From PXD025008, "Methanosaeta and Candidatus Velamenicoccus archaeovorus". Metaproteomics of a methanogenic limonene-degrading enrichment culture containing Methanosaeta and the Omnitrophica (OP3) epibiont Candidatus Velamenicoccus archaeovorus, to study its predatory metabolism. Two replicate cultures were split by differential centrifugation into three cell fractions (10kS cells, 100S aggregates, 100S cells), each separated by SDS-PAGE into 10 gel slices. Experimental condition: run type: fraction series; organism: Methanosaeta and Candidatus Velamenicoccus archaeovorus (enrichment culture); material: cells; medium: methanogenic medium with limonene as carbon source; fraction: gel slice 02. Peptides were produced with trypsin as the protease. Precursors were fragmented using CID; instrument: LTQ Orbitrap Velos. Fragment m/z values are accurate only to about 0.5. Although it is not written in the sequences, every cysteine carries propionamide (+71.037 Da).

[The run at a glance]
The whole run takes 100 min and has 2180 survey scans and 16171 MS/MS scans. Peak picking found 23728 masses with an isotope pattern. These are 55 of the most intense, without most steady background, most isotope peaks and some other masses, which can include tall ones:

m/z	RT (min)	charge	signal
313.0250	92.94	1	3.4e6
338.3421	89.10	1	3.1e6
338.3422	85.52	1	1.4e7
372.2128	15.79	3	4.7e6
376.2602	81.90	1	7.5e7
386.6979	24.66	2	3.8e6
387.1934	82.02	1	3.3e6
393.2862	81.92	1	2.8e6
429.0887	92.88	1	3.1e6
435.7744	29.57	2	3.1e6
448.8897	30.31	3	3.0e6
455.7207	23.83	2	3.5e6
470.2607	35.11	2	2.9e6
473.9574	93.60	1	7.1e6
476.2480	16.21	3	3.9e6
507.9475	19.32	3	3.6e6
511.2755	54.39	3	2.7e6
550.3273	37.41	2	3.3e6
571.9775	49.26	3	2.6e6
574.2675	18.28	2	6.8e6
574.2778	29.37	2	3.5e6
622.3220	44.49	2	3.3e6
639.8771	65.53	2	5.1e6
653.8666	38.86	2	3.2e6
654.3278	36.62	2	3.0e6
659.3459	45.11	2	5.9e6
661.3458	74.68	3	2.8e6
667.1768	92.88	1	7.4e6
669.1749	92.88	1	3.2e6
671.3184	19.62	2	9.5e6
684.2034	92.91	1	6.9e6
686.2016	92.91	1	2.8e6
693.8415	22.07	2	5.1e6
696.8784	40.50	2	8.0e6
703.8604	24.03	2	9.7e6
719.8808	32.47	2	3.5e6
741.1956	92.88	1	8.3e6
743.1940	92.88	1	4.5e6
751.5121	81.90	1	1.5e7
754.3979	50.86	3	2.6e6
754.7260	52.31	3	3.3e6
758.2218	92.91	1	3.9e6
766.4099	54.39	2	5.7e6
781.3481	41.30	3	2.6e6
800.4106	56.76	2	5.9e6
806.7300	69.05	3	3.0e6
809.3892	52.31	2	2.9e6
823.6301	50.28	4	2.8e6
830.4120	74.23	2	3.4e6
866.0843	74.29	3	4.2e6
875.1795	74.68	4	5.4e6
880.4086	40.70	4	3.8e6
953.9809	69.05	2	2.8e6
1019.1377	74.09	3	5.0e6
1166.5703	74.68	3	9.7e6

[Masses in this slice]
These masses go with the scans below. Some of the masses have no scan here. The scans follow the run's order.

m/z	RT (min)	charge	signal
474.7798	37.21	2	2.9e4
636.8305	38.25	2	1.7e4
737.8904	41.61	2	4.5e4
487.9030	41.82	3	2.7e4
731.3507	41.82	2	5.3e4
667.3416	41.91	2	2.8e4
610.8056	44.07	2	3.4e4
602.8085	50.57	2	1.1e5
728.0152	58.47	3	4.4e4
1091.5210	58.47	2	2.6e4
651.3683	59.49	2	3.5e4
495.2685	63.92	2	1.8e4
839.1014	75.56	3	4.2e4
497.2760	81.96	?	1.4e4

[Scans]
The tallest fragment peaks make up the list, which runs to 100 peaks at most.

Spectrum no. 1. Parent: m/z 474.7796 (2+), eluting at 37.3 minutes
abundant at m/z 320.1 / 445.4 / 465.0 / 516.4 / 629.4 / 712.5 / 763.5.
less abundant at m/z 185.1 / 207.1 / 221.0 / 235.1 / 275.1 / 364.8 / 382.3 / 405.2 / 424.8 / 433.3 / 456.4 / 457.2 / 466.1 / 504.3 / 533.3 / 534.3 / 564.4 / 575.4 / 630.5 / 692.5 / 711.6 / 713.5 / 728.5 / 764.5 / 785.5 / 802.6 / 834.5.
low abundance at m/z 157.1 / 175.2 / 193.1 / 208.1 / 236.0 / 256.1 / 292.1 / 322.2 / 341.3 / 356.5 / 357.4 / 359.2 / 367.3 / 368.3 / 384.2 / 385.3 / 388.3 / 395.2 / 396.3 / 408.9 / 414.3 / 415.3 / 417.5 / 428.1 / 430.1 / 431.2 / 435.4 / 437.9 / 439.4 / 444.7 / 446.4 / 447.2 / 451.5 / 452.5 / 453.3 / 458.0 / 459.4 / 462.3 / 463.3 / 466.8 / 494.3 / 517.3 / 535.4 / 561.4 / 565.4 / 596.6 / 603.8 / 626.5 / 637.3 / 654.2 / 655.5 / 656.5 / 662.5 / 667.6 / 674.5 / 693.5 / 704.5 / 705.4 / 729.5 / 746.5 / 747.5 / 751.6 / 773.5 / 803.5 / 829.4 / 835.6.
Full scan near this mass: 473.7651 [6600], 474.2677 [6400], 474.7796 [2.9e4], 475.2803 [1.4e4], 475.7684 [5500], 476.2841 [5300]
Peak annotations: 629.4: y6, 516.4: y5, 445.4: y4, 320.1: b3, 728.5: y7, 221.0: b2, 433.3: b4, 504.3: b5, 785.5: y8, 275.1: y2, 630.5: y6 13C, 364.8: y7 2+, 802.6: b8, 517.3: y5 13C, 446.4: y4 13C, 674.5: b7, 388.3: y3, 561.4: b6, 729.5: y7 13C, 803.5: b8 13C
Top hit: YGVLAGLQK
How sure: very high, 99%

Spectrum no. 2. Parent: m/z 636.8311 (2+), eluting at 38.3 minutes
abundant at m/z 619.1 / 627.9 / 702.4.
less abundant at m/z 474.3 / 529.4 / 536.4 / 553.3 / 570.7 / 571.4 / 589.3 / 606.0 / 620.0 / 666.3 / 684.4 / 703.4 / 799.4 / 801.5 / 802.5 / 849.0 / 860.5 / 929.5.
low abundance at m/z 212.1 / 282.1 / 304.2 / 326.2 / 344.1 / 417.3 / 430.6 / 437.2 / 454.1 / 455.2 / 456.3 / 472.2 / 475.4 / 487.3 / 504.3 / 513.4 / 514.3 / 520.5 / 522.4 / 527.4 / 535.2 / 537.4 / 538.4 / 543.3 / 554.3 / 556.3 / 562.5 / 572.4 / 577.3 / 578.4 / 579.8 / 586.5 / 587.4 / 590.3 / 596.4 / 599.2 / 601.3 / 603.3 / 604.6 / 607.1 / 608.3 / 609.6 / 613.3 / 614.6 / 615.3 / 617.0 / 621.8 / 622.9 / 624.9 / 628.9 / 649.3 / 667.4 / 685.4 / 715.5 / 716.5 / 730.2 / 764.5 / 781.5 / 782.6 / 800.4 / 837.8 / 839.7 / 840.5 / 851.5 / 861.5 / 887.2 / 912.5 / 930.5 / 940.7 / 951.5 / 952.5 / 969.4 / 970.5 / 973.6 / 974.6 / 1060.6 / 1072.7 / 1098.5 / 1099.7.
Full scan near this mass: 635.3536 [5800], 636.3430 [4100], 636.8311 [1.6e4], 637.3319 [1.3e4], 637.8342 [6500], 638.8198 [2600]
Peak annotations: 627.9: parent-H2O 2+, 702.4: y6, 589.3: y5, 801.5: y7, 929.5: y8, 474.3: y4, 799.4: b8, 684.4: b7, 703.4: y6 13C, 529.4: y9 2+, 666.3: b7-H2O, 553.3: b6-H2O, 802.5: y7 13C, 969.4: b10, 304.2: y2, 1098.5: b11, 930.5: y8 13C, 326.2: b4-H2O, 800.4: b8 13C, 454.1: b5-H2O, 472.2: b5, 970.5: b10 13C, 590.3: y5 13C, 543.3: a6, 951.5: b10-H2O, 912.5: y8-NH3, 417.3: y3, 344.1: b4, 475.4: y4 13C
Top hit: GGTQQVLDGLER
How sure: very high, 99%

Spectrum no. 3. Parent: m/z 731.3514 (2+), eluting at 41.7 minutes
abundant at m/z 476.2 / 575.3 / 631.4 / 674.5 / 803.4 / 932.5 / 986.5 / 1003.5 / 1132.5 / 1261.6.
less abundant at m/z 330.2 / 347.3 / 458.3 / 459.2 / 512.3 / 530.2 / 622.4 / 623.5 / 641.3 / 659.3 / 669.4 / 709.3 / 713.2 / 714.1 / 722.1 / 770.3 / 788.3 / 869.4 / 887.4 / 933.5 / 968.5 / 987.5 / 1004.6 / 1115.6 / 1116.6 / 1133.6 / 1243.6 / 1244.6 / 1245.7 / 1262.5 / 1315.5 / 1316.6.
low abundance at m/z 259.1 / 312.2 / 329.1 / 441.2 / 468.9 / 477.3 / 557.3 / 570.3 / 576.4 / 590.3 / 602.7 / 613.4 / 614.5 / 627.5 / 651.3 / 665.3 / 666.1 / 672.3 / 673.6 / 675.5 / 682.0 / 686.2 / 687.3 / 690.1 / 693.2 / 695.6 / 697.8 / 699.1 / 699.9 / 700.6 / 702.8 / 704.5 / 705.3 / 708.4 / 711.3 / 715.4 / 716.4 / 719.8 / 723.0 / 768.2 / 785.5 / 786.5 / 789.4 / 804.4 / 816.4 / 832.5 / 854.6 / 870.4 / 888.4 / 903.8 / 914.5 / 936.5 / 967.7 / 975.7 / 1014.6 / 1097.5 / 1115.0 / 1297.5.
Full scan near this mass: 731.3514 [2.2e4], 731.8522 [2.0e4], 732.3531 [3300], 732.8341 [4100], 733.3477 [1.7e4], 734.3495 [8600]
Peak annotations: 1261.6: y11, 932.5: y8, 476.2: y4, 631.4: y11 2+, 575.3: y5, 1003.5: y9, 803.4: y7, 674.5: y6, 986.5: b9, 1132.5: y10, 887.4: b8, 968.5: b9-H2O, 1262.5: y11 13C, 869.4: b8-H2O, 788.3: b7, 1004.6: y9 13C, 659.3: b6, 641.3: b6-H2O, 622.4: y11-H2O 2+, 1315.5: b12, 1244.6: b11, 1115.6: b10, 512.3: b5-H2O, 987.5: b9 13C, 770.3: b7-H2O, 347.3: y3, 530.2: b5, 933.5: y8 13C, 330.2: b3, 1243.6: y11-H2O, 1133.6: y10 13C, 1245.7: b11 13C, 1116.6: b10 13C, 1316.6: b12 13C, 888.4: b8 13C, 804.4: y7 13C, 441.2: b4-H2O, 1297.5: b12-H2O, 1097.5: b10-H2O, 870.4: b8-H2O 13C, 675.5: y6 13C, 576.4: y5 13C, 477.3: y4 13C, 914.5: y8-H2O, 312.2: b3-H2O, 557.3: y5-H2O, 789.4: b7 13C
Top hit: TVEEAEEVVEEAK
How sure: very high, 99%

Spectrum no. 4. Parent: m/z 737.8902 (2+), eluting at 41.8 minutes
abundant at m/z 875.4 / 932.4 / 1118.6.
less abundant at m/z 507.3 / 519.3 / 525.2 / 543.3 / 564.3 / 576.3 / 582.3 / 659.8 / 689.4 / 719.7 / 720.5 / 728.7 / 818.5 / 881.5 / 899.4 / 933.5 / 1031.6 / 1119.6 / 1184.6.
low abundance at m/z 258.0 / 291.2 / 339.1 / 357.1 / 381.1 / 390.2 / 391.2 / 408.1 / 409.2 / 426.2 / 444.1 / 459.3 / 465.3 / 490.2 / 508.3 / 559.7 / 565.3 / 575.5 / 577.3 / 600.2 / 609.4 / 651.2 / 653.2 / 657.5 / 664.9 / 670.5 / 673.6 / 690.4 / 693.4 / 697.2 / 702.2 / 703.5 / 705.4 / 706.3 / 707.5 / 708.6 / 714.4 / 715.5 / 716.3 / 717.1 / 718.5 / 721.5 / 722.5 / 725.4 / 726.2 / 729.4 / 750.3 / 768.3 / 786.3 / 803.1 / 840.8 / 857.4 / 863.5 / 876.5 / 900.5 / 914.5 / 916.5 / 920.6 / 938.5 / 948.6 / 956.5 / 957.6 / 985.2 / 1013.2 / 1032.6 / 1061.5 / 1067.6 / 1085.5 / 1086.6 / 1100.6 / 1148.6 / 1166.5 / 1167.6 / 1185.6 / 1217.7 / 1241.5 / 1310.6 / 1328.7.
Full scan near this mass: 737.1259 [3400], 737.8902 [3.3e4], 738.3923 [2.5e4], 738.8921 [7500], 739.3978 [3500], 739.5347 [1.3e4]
Peak annotations: 932.4: y10, 875.4: y9, 1118.6: y12, 576.3: y6, 507.3: y11-H2O 2+, 933.5: y10 13C, 1031.6: y11, 659.8: y14 2+, 899.4: b10, 728.7: parent-H2O 2+, 689.4: y7, 525.2: b6-H2O, 1184.6: b13, 881.5: b10-H2O, 519.3: y5, 1119.6: y12 13C, 582.3: b7-H2O, 543.3: b6, 818.5: y8, 426.2: b5-H2O, 1185.6: b13 13C, 1085.5: b12, 390.2: y4, 291.2: y3, 786.3: b9, 1166.5: b13-H2O, 876.5: y9 13C, 956.5: b11, 914.5: y10-H2O, 339.1: b4-H2O, 1032.6: y11 13C, 1100.6: y12-H2O, 1067.6: b12-H2O, 1167.6: b13-H2O 13C, 900.5: b10 13C, 577.3: y6 13C, 1086.6: b12 13C, 690.4: y7 13C, 857.4: y9-H2O, 1217.7: y13, 957.6: b11 13C, 357.1: b4, 938.5: b11-H2O, 1310.6: b15-H2O, 1328.7: b15
Top hit: GVTVSVGGEIGEVGSK
How sure: very high, 99%

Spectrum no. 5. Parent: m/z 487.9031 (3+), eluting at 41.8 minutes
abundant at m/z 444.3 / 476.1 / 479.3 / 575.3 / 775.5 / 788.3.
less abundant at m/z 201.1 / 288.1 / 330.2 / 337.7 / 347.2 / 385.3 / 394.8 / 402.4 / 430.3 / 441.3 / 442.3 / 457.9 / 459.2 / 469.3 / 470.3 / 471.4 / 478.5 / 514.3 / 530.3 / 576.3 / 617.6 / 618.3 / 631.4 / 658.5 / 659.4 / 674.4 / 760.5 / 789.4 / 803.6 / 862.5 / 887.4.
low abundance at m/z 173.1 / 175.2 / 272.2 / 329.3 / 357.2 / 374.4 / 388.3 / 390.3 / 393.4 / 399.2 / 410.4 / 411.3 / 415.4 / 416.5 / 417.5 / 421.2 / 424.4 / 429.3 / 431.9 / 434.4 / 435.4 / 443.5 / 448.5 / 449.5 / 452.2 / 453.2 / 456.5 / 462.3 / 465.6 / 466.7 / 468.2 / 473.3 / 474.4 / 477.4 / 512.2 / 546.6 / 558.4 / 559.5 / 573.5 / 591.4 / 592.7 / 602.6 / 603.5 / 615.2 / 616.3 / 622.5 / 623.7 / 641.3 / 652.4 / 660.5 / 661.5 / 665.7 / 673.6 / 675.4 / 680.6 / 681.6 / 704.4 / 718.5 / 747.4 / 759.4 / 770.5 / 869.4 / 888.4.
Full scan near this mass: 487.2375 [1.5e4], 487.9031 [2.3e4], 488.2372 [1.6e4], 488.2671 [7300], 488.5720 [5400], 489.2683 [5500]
The same neutral mass as scan 3, in a different charge state and at about the same time. Recurring here: that scan's b7, b8, y3, y4, y5, y6, y7 and y11 2+.
Peak annotations: 575.3: y5, 476.1: y4, 788.3: b7, 444.3: b8 2+, 288.1: y5 2+, 887.4: b8, 631.4: y11 2+, 674.4: y6, 337.7: y6 2+, 659.4: b6, 576.3: y5 13C, 394.8: b7 2+, 201.1: b2, 789.4: b7 13C, 402.4: y7 2+, 530.3: b5, 330.2: b3 or b6 2+, 658.5: b12 2+, 441.3: b4-H2O, 803.6: y7, 459.2: b4, 347.2: y3, 457.9: y8-H2O 2+, 173.1: a2, 675.4: y6 13C, 512.2: b5-H2O, 888.4: b8 13C, 660.5: b6 13C
Top hit: TVEEAEEVVEEAK
How sure: very high, 99%

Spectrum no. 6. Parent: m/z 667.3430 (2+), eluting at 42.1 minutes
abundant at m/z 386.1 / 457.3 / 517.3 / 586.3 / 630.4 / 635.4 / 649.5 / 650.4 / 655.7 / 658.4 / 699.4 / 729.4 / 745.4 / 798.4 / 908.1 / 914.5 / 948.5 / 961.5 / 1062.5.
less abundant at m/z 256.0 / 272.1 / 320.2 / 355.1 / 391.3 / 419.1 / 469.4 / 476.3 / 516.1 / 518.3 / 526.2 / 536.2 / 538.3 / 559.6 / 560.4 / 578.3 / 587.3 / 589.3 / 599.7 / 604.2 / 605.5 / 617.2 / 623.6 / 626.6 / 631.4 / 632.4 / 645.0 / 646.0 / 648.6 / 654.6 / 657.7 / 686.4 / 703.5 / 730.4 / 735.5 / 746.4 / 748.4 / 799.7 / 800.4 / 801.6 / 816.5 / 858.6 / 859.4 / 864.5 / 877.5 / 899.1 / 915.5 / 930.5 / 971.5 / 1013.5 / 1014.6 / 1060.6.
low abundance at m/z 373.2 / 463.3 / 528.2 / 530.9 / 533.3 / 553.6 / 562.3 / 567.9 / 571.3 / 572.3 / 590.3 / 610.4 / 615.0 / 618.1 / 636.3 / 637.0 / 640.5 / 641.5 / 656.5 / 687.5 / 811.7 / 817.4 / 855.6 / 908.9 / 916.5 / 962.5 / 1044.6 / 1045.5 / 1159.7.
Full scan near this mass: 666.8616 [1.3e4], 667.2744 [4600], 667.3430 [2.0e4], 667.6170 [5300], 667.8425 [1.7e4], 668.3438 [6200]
Peak annotations: 961.5: y8, 658.4: parent-H2O 2+, 699.4: y6, 586.3: y5, 948.5: b9, 798.4: y7, 386.1: y3, 1062.5: b10, 635.4: b6, 457.3: y4, 748.4: b7, 587.3: y5 13C, 272.1: y2, 877.5: b8, 930.5: b9-H2O, 536.2: b5, 355.1: b4-H2O, 256.0: b3-H2O, 1060.6: y9, 1045.5: b10-NH3, 962.5: y8 13C, 636.3: b6 13C, 373.2: b4, 1044.6: b10-H2O, 530.9: y9 2+
Top hit: DGTVYVLEANPR
How sure: very high, 99%

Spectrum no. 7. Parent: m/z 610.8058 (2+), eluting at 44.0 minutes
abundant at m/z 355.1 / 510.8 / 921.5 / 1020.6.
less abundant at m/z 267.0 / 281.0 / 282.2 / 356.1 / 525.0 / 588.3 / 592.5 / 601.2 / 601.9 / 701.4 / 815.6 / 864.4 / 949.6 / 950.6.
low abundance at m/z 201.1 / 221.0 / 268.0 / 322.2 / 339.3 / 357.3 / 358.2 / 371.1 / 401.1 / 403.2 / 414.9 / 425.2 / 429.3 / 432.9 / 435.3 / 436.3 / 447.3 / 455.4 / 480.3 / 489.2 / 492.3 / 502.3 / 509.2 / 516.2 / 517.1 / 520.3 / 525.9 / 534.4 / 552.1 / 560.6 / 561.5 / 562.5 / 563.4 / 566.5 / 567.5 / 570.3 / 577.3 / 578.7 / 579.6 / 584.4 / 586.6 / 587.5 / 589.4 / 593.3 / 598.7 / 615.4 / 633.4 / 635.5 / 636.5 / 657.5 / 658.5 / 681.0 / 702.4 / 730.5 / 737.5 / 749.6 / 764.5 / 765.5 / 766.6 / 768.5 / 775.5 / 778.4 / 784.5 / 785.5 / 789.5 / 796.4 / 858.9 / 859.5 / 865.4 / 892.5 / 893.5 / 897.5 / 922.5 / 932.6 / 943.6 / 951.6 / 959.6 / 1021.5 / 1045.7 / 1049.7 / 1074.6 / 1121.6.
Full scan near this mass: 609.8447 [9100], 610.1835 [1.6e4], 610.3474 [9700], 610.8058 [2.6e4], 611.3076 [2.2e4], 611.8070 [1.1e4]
Peak annotations: 921.5: y7, 1020.6: y8, 510.8: y8 2+, 588.3: y4, 701.4: y5, 601.9: parent-H2O 2+, 864.4: y6, 502.3: b5-H2O, 425.2: y3, 922.5: y7 13C, 1021.5: y8 13C, 520.3: b5, 633.4: b6, 615.4: b6-H2O, 589.4: y4 13C, 201.1: b2, 778.4: b7-H2O, 1121.6: y9, 492.3: a5, 943.6: b8, 1074.6: b9, 702.4: y5 13C, 796.4: b7, 570.3: y4-H2O, 339.3: b4-H2O, 865.4: y6 13C
Top hit: VTVGYIYM(ox)MK
How sure: moderate, 80%
Runners-up: VTVGYIYMM(ox)K, very low, 15%
The peaks do not settle the modification site.

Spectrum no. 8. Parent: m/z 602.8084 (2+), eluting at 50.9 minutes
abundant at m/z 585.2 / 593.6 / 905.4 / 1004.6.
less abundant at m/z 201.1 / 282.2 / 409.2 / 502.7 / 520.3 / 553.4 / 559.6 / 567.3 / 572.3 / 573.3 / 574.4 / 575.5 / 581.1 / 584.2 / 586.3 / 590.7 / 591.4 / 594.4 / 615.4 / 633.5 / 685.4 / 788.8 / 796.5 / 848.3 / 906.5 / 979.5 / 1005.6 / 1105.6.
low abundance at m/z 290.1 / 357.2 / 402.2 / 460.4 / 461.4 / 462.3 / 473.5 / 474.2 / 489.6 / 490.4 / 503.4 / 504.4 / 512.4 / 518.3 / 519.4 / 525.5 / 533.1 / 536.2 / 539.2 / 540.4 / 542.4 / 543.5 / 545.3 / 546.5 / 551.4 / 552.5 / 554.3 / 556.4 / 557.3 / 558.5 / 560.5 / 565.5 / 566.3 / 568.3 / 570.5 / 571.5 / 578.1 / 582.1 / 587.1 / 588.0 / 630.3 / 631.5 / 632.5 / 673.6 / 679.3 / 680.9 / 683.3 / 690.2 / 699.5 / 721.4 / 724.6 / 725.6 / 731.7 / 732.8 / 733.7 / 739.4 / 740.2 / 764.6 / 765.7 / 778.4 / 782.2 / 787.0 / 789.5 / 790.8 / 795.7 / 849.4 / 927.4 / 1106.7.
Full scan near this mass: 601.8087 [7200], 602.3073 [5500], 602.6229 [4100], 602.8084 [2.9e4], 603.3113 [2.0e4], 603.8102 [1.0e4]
Peak annotations: 1004.6: y8, 593.6: parent-H2O 2+, 905.4: y7, 502.7: y8 2+, 848.3: y6, 685.4: y5, 572.3: y4, 1005.6: y8 13C, 906.5: y7 13C, 553.4: y9 2+, 282.2: b3-H2O, 633.5: b6, 520.3: b5, 1105.6: y9, 796.5: b7, 615.4: b6-H2O, 201.1: b2, 409.2: y3, 778.4: b7-H2O, 927.4: b8, 849.4: y6 13C, 357.2: b4, 1106.7: y9 13C
Top hit: VTVGYIYMMK
How sure: very high, 99%

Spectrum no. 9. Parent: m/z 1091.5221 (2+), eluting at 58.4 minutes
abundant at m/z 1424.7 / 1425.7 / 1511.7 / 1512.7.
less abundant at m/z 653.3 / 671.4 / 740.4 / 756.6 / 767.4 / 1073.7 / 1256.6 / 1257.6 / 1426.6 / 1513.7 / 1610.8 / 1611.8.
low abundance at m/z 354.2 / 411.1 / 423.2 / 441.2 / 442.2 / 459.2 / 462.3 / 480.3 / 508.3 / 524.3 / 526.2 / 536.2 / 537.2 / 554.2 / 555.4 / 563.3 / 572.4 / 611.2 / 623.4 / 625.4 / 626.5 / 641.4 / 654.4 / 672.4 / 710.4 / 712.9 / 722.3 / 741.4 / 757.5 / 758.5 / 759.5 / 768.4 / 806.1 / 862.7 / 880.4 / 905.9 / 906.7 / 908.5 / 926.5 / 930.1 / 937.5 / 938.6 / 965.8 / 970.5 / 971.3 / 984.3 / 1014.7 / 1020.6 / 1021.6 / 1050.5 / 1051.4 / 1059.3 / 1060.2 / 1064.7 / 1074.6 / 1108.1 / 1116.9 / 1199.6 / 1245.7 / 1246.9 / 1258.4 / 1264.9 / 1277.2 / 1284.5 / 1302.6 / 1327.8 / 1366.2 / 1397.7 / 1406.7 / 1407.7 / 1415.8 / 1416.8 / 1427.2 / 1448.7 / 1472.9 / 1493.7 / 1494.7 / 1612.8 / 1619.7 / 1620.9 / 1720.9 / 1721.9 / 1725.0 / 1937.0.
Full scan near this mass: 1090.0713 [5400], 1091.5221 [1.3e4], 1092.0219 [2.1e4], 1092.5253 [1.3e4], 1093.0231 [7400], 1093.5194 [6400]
Peak annotations: 1511.7: y15, 1424.7: y14, 1512.7: y15 13C, 1425.7: y14 13C, 1610.8: y16, 767.4: y7, 1611.8: y16 13C, 1256.6: y12, 740.4: b7-H2O, 1257.6: y12 13C, 671.4: b6, 756.6: y15 2+, 653.3: b6-H2O, 937.5: y9, 554.2: b5-H2O, 1199.6: y11, 712.9: y14 2+, 806.1: y16 2+, 1415.8: b14, 563.3: y5, 768.4: y7 13C, 1327.8: y13, 1493.7: y15-H2O, 970.5: y19 2+, 441.2: b4-H2O, 710.4: y6, 758.5: b7, 1416.8: b14 13C, 1397.7: b14-H2O, 926.5: b9, 654.4: b6-H2O 13C, 1720.9: b17, 1619.7: b16, 938.6: y9 13C, 1406.7: y14-H2O, 1620.9: b16 13C, 462.3: y4, 880.4: y8, 572.4: b5, 672.4: b6 13C, 759.5: b7 13C, 1302.6: b13, 354.2: b3-H2O, 1937.0: b19, 459.2: b4, 1245.7: b12, 1721.9: b17 13C, 555.4: b5-H2O 13C, 908.5: b9-H2O
Top hit: ELESIVSPAGDM(ox)GLGFTSEAR
How sure: very high, 99%

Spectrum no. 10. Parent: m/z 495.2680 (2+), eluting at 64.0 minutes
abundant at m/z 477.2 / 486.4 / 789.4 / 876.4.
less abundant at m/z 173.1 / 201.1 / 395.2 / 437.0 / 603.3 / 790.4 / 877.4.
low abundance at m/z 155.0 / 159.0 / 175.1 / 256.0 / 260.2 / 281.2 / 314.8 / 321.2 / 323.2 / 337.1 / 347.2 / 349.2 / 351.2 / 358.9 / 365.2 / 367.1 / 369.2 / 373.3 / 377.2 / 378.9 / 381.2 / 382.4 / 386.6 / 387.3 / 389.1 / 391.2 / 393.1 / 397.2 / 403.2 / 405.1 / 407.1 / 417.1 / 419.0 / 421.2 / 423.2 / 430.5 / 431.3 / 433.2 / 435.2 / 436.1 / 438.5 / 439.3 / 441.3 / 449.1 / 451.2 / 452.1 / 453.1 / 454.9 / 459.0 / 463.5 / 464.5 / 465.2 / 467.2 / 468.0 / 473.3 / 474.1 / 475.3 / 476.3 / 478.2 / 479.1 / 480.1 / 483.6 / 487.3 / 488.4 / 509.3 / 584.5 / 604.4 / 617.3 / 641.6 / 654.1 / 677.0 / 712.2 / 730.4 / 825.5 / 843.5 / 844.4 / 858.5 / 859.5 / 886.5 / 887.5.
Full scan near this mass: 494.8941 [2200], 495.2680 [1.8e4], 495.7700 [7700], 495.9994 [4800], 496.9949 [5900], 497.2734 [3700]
Peak annotations: 789.4: y6, 486.4: parent-H2O 2+, 876.4: y7, 790.4: y6 13C, 201.1: b2, 877.4: y7 13C, 395.2: y6 2+, 603.3: y5, 173.1: a2, 369.2: b3-H2O, 843.5: b7, 858.5: y7-H2O, 825.5: b7-H2O, 617.3: b5, 373.3: y3, 604.4: y5 13C, 488.4: y4, 387.3: b3, 159.0: immonium W, 859.5: y7-H2O 13C, 844.4: b7 13C
Top hit: ISWDDLIK
How sure: very high, 99%

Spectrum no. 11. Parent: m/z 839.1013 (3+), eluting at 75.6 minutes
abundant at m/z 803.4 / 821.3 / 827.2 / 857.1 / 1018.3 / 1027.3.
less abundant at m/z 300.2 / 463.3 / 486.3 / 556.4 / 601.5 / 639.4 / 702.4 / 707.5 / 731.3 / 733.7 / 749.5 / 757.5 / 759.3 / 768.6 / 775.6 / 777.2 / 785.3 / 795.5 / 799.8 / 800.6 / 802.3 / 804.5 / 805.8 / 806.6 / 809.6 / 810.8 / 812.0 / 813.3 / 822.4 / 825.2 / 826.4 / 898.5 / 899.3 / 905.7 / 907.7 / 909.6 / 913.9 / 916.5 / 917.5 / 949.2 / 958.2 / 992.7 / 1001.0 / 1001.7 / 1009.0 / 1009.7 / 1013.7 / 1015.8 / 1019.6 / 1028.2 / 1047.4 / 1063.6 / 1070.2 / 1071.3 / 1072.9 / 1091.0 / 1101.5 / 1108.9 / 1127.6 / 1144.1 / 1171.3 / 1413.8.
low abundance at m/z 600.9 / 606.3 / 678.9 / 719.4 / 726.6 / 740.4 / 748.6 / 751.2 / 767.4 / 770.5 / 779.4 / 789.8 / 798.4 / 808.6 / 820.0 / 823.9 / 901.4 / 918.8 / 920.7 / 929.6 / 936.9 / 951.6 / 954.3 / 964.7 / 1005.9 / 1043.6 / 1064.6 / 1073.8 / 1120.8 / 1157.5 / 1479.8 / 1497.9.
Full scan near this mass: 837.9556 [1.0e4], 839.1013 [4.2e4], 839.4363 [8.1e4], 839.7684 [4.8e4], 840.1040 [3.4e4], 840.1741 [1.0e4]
Peak annotations: 1027.3: y18 2+, 803.4: y7, 857.1: b15 2+, 949.2: b17-H2O 2+, 907.7: b16 2+, 805.8: y14 2+, 916.5: y8, 1015.8: b18 2+, 463.3: b4, 1171.3: b21 2+, 702.4: y6, 749.5: y13 2+, 1108.9: y19 2+, 707.5: b13 2+, 1413.8: b13, 917.5: y8 13C, 898.5: y8-H2O or b16-H2O 2+, 804.5: y7 13C, 800.6: b14 2+, 958.2: b17 2+, 486.3: y4, 300.2: b3, 1144.1: y20 2+, 740.4: y13-H2O 2+, 1497.9: y13, 1479.8: y13-H2O
Top hit: DIAYPVM(ox)VLPINAWLTTDDPVR
How sure: very high, 99%

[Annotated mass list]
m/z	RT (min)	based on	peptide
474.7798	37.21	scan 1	YGVLAGLQK
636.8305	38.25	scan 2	GGTQQVLDGLER
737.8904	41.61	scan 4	GVTVSVGGEIGEVGSK
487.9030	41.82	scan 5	TVEEAEEVVEEAK
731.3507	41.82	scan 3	TVEEAEEVVEEAK
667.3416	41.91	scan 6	DGTVYVLEANPR
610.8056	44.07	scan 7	VTVGYIYM(ox)MK (site uncertain)
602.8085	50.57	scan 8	VTVGYIYMMK
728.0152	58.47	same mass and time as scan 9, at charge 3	ELESIVSPAGDM(ox)GLGFTSEAR
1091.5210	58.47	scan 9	ELESIVSPAGDM(ox)GLGFTSEAR
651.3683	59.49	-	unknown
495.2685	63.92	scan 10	ISWDDLIK
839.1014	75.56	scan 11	DIAYPVM(ox)VLPINAWLTTDDPVR
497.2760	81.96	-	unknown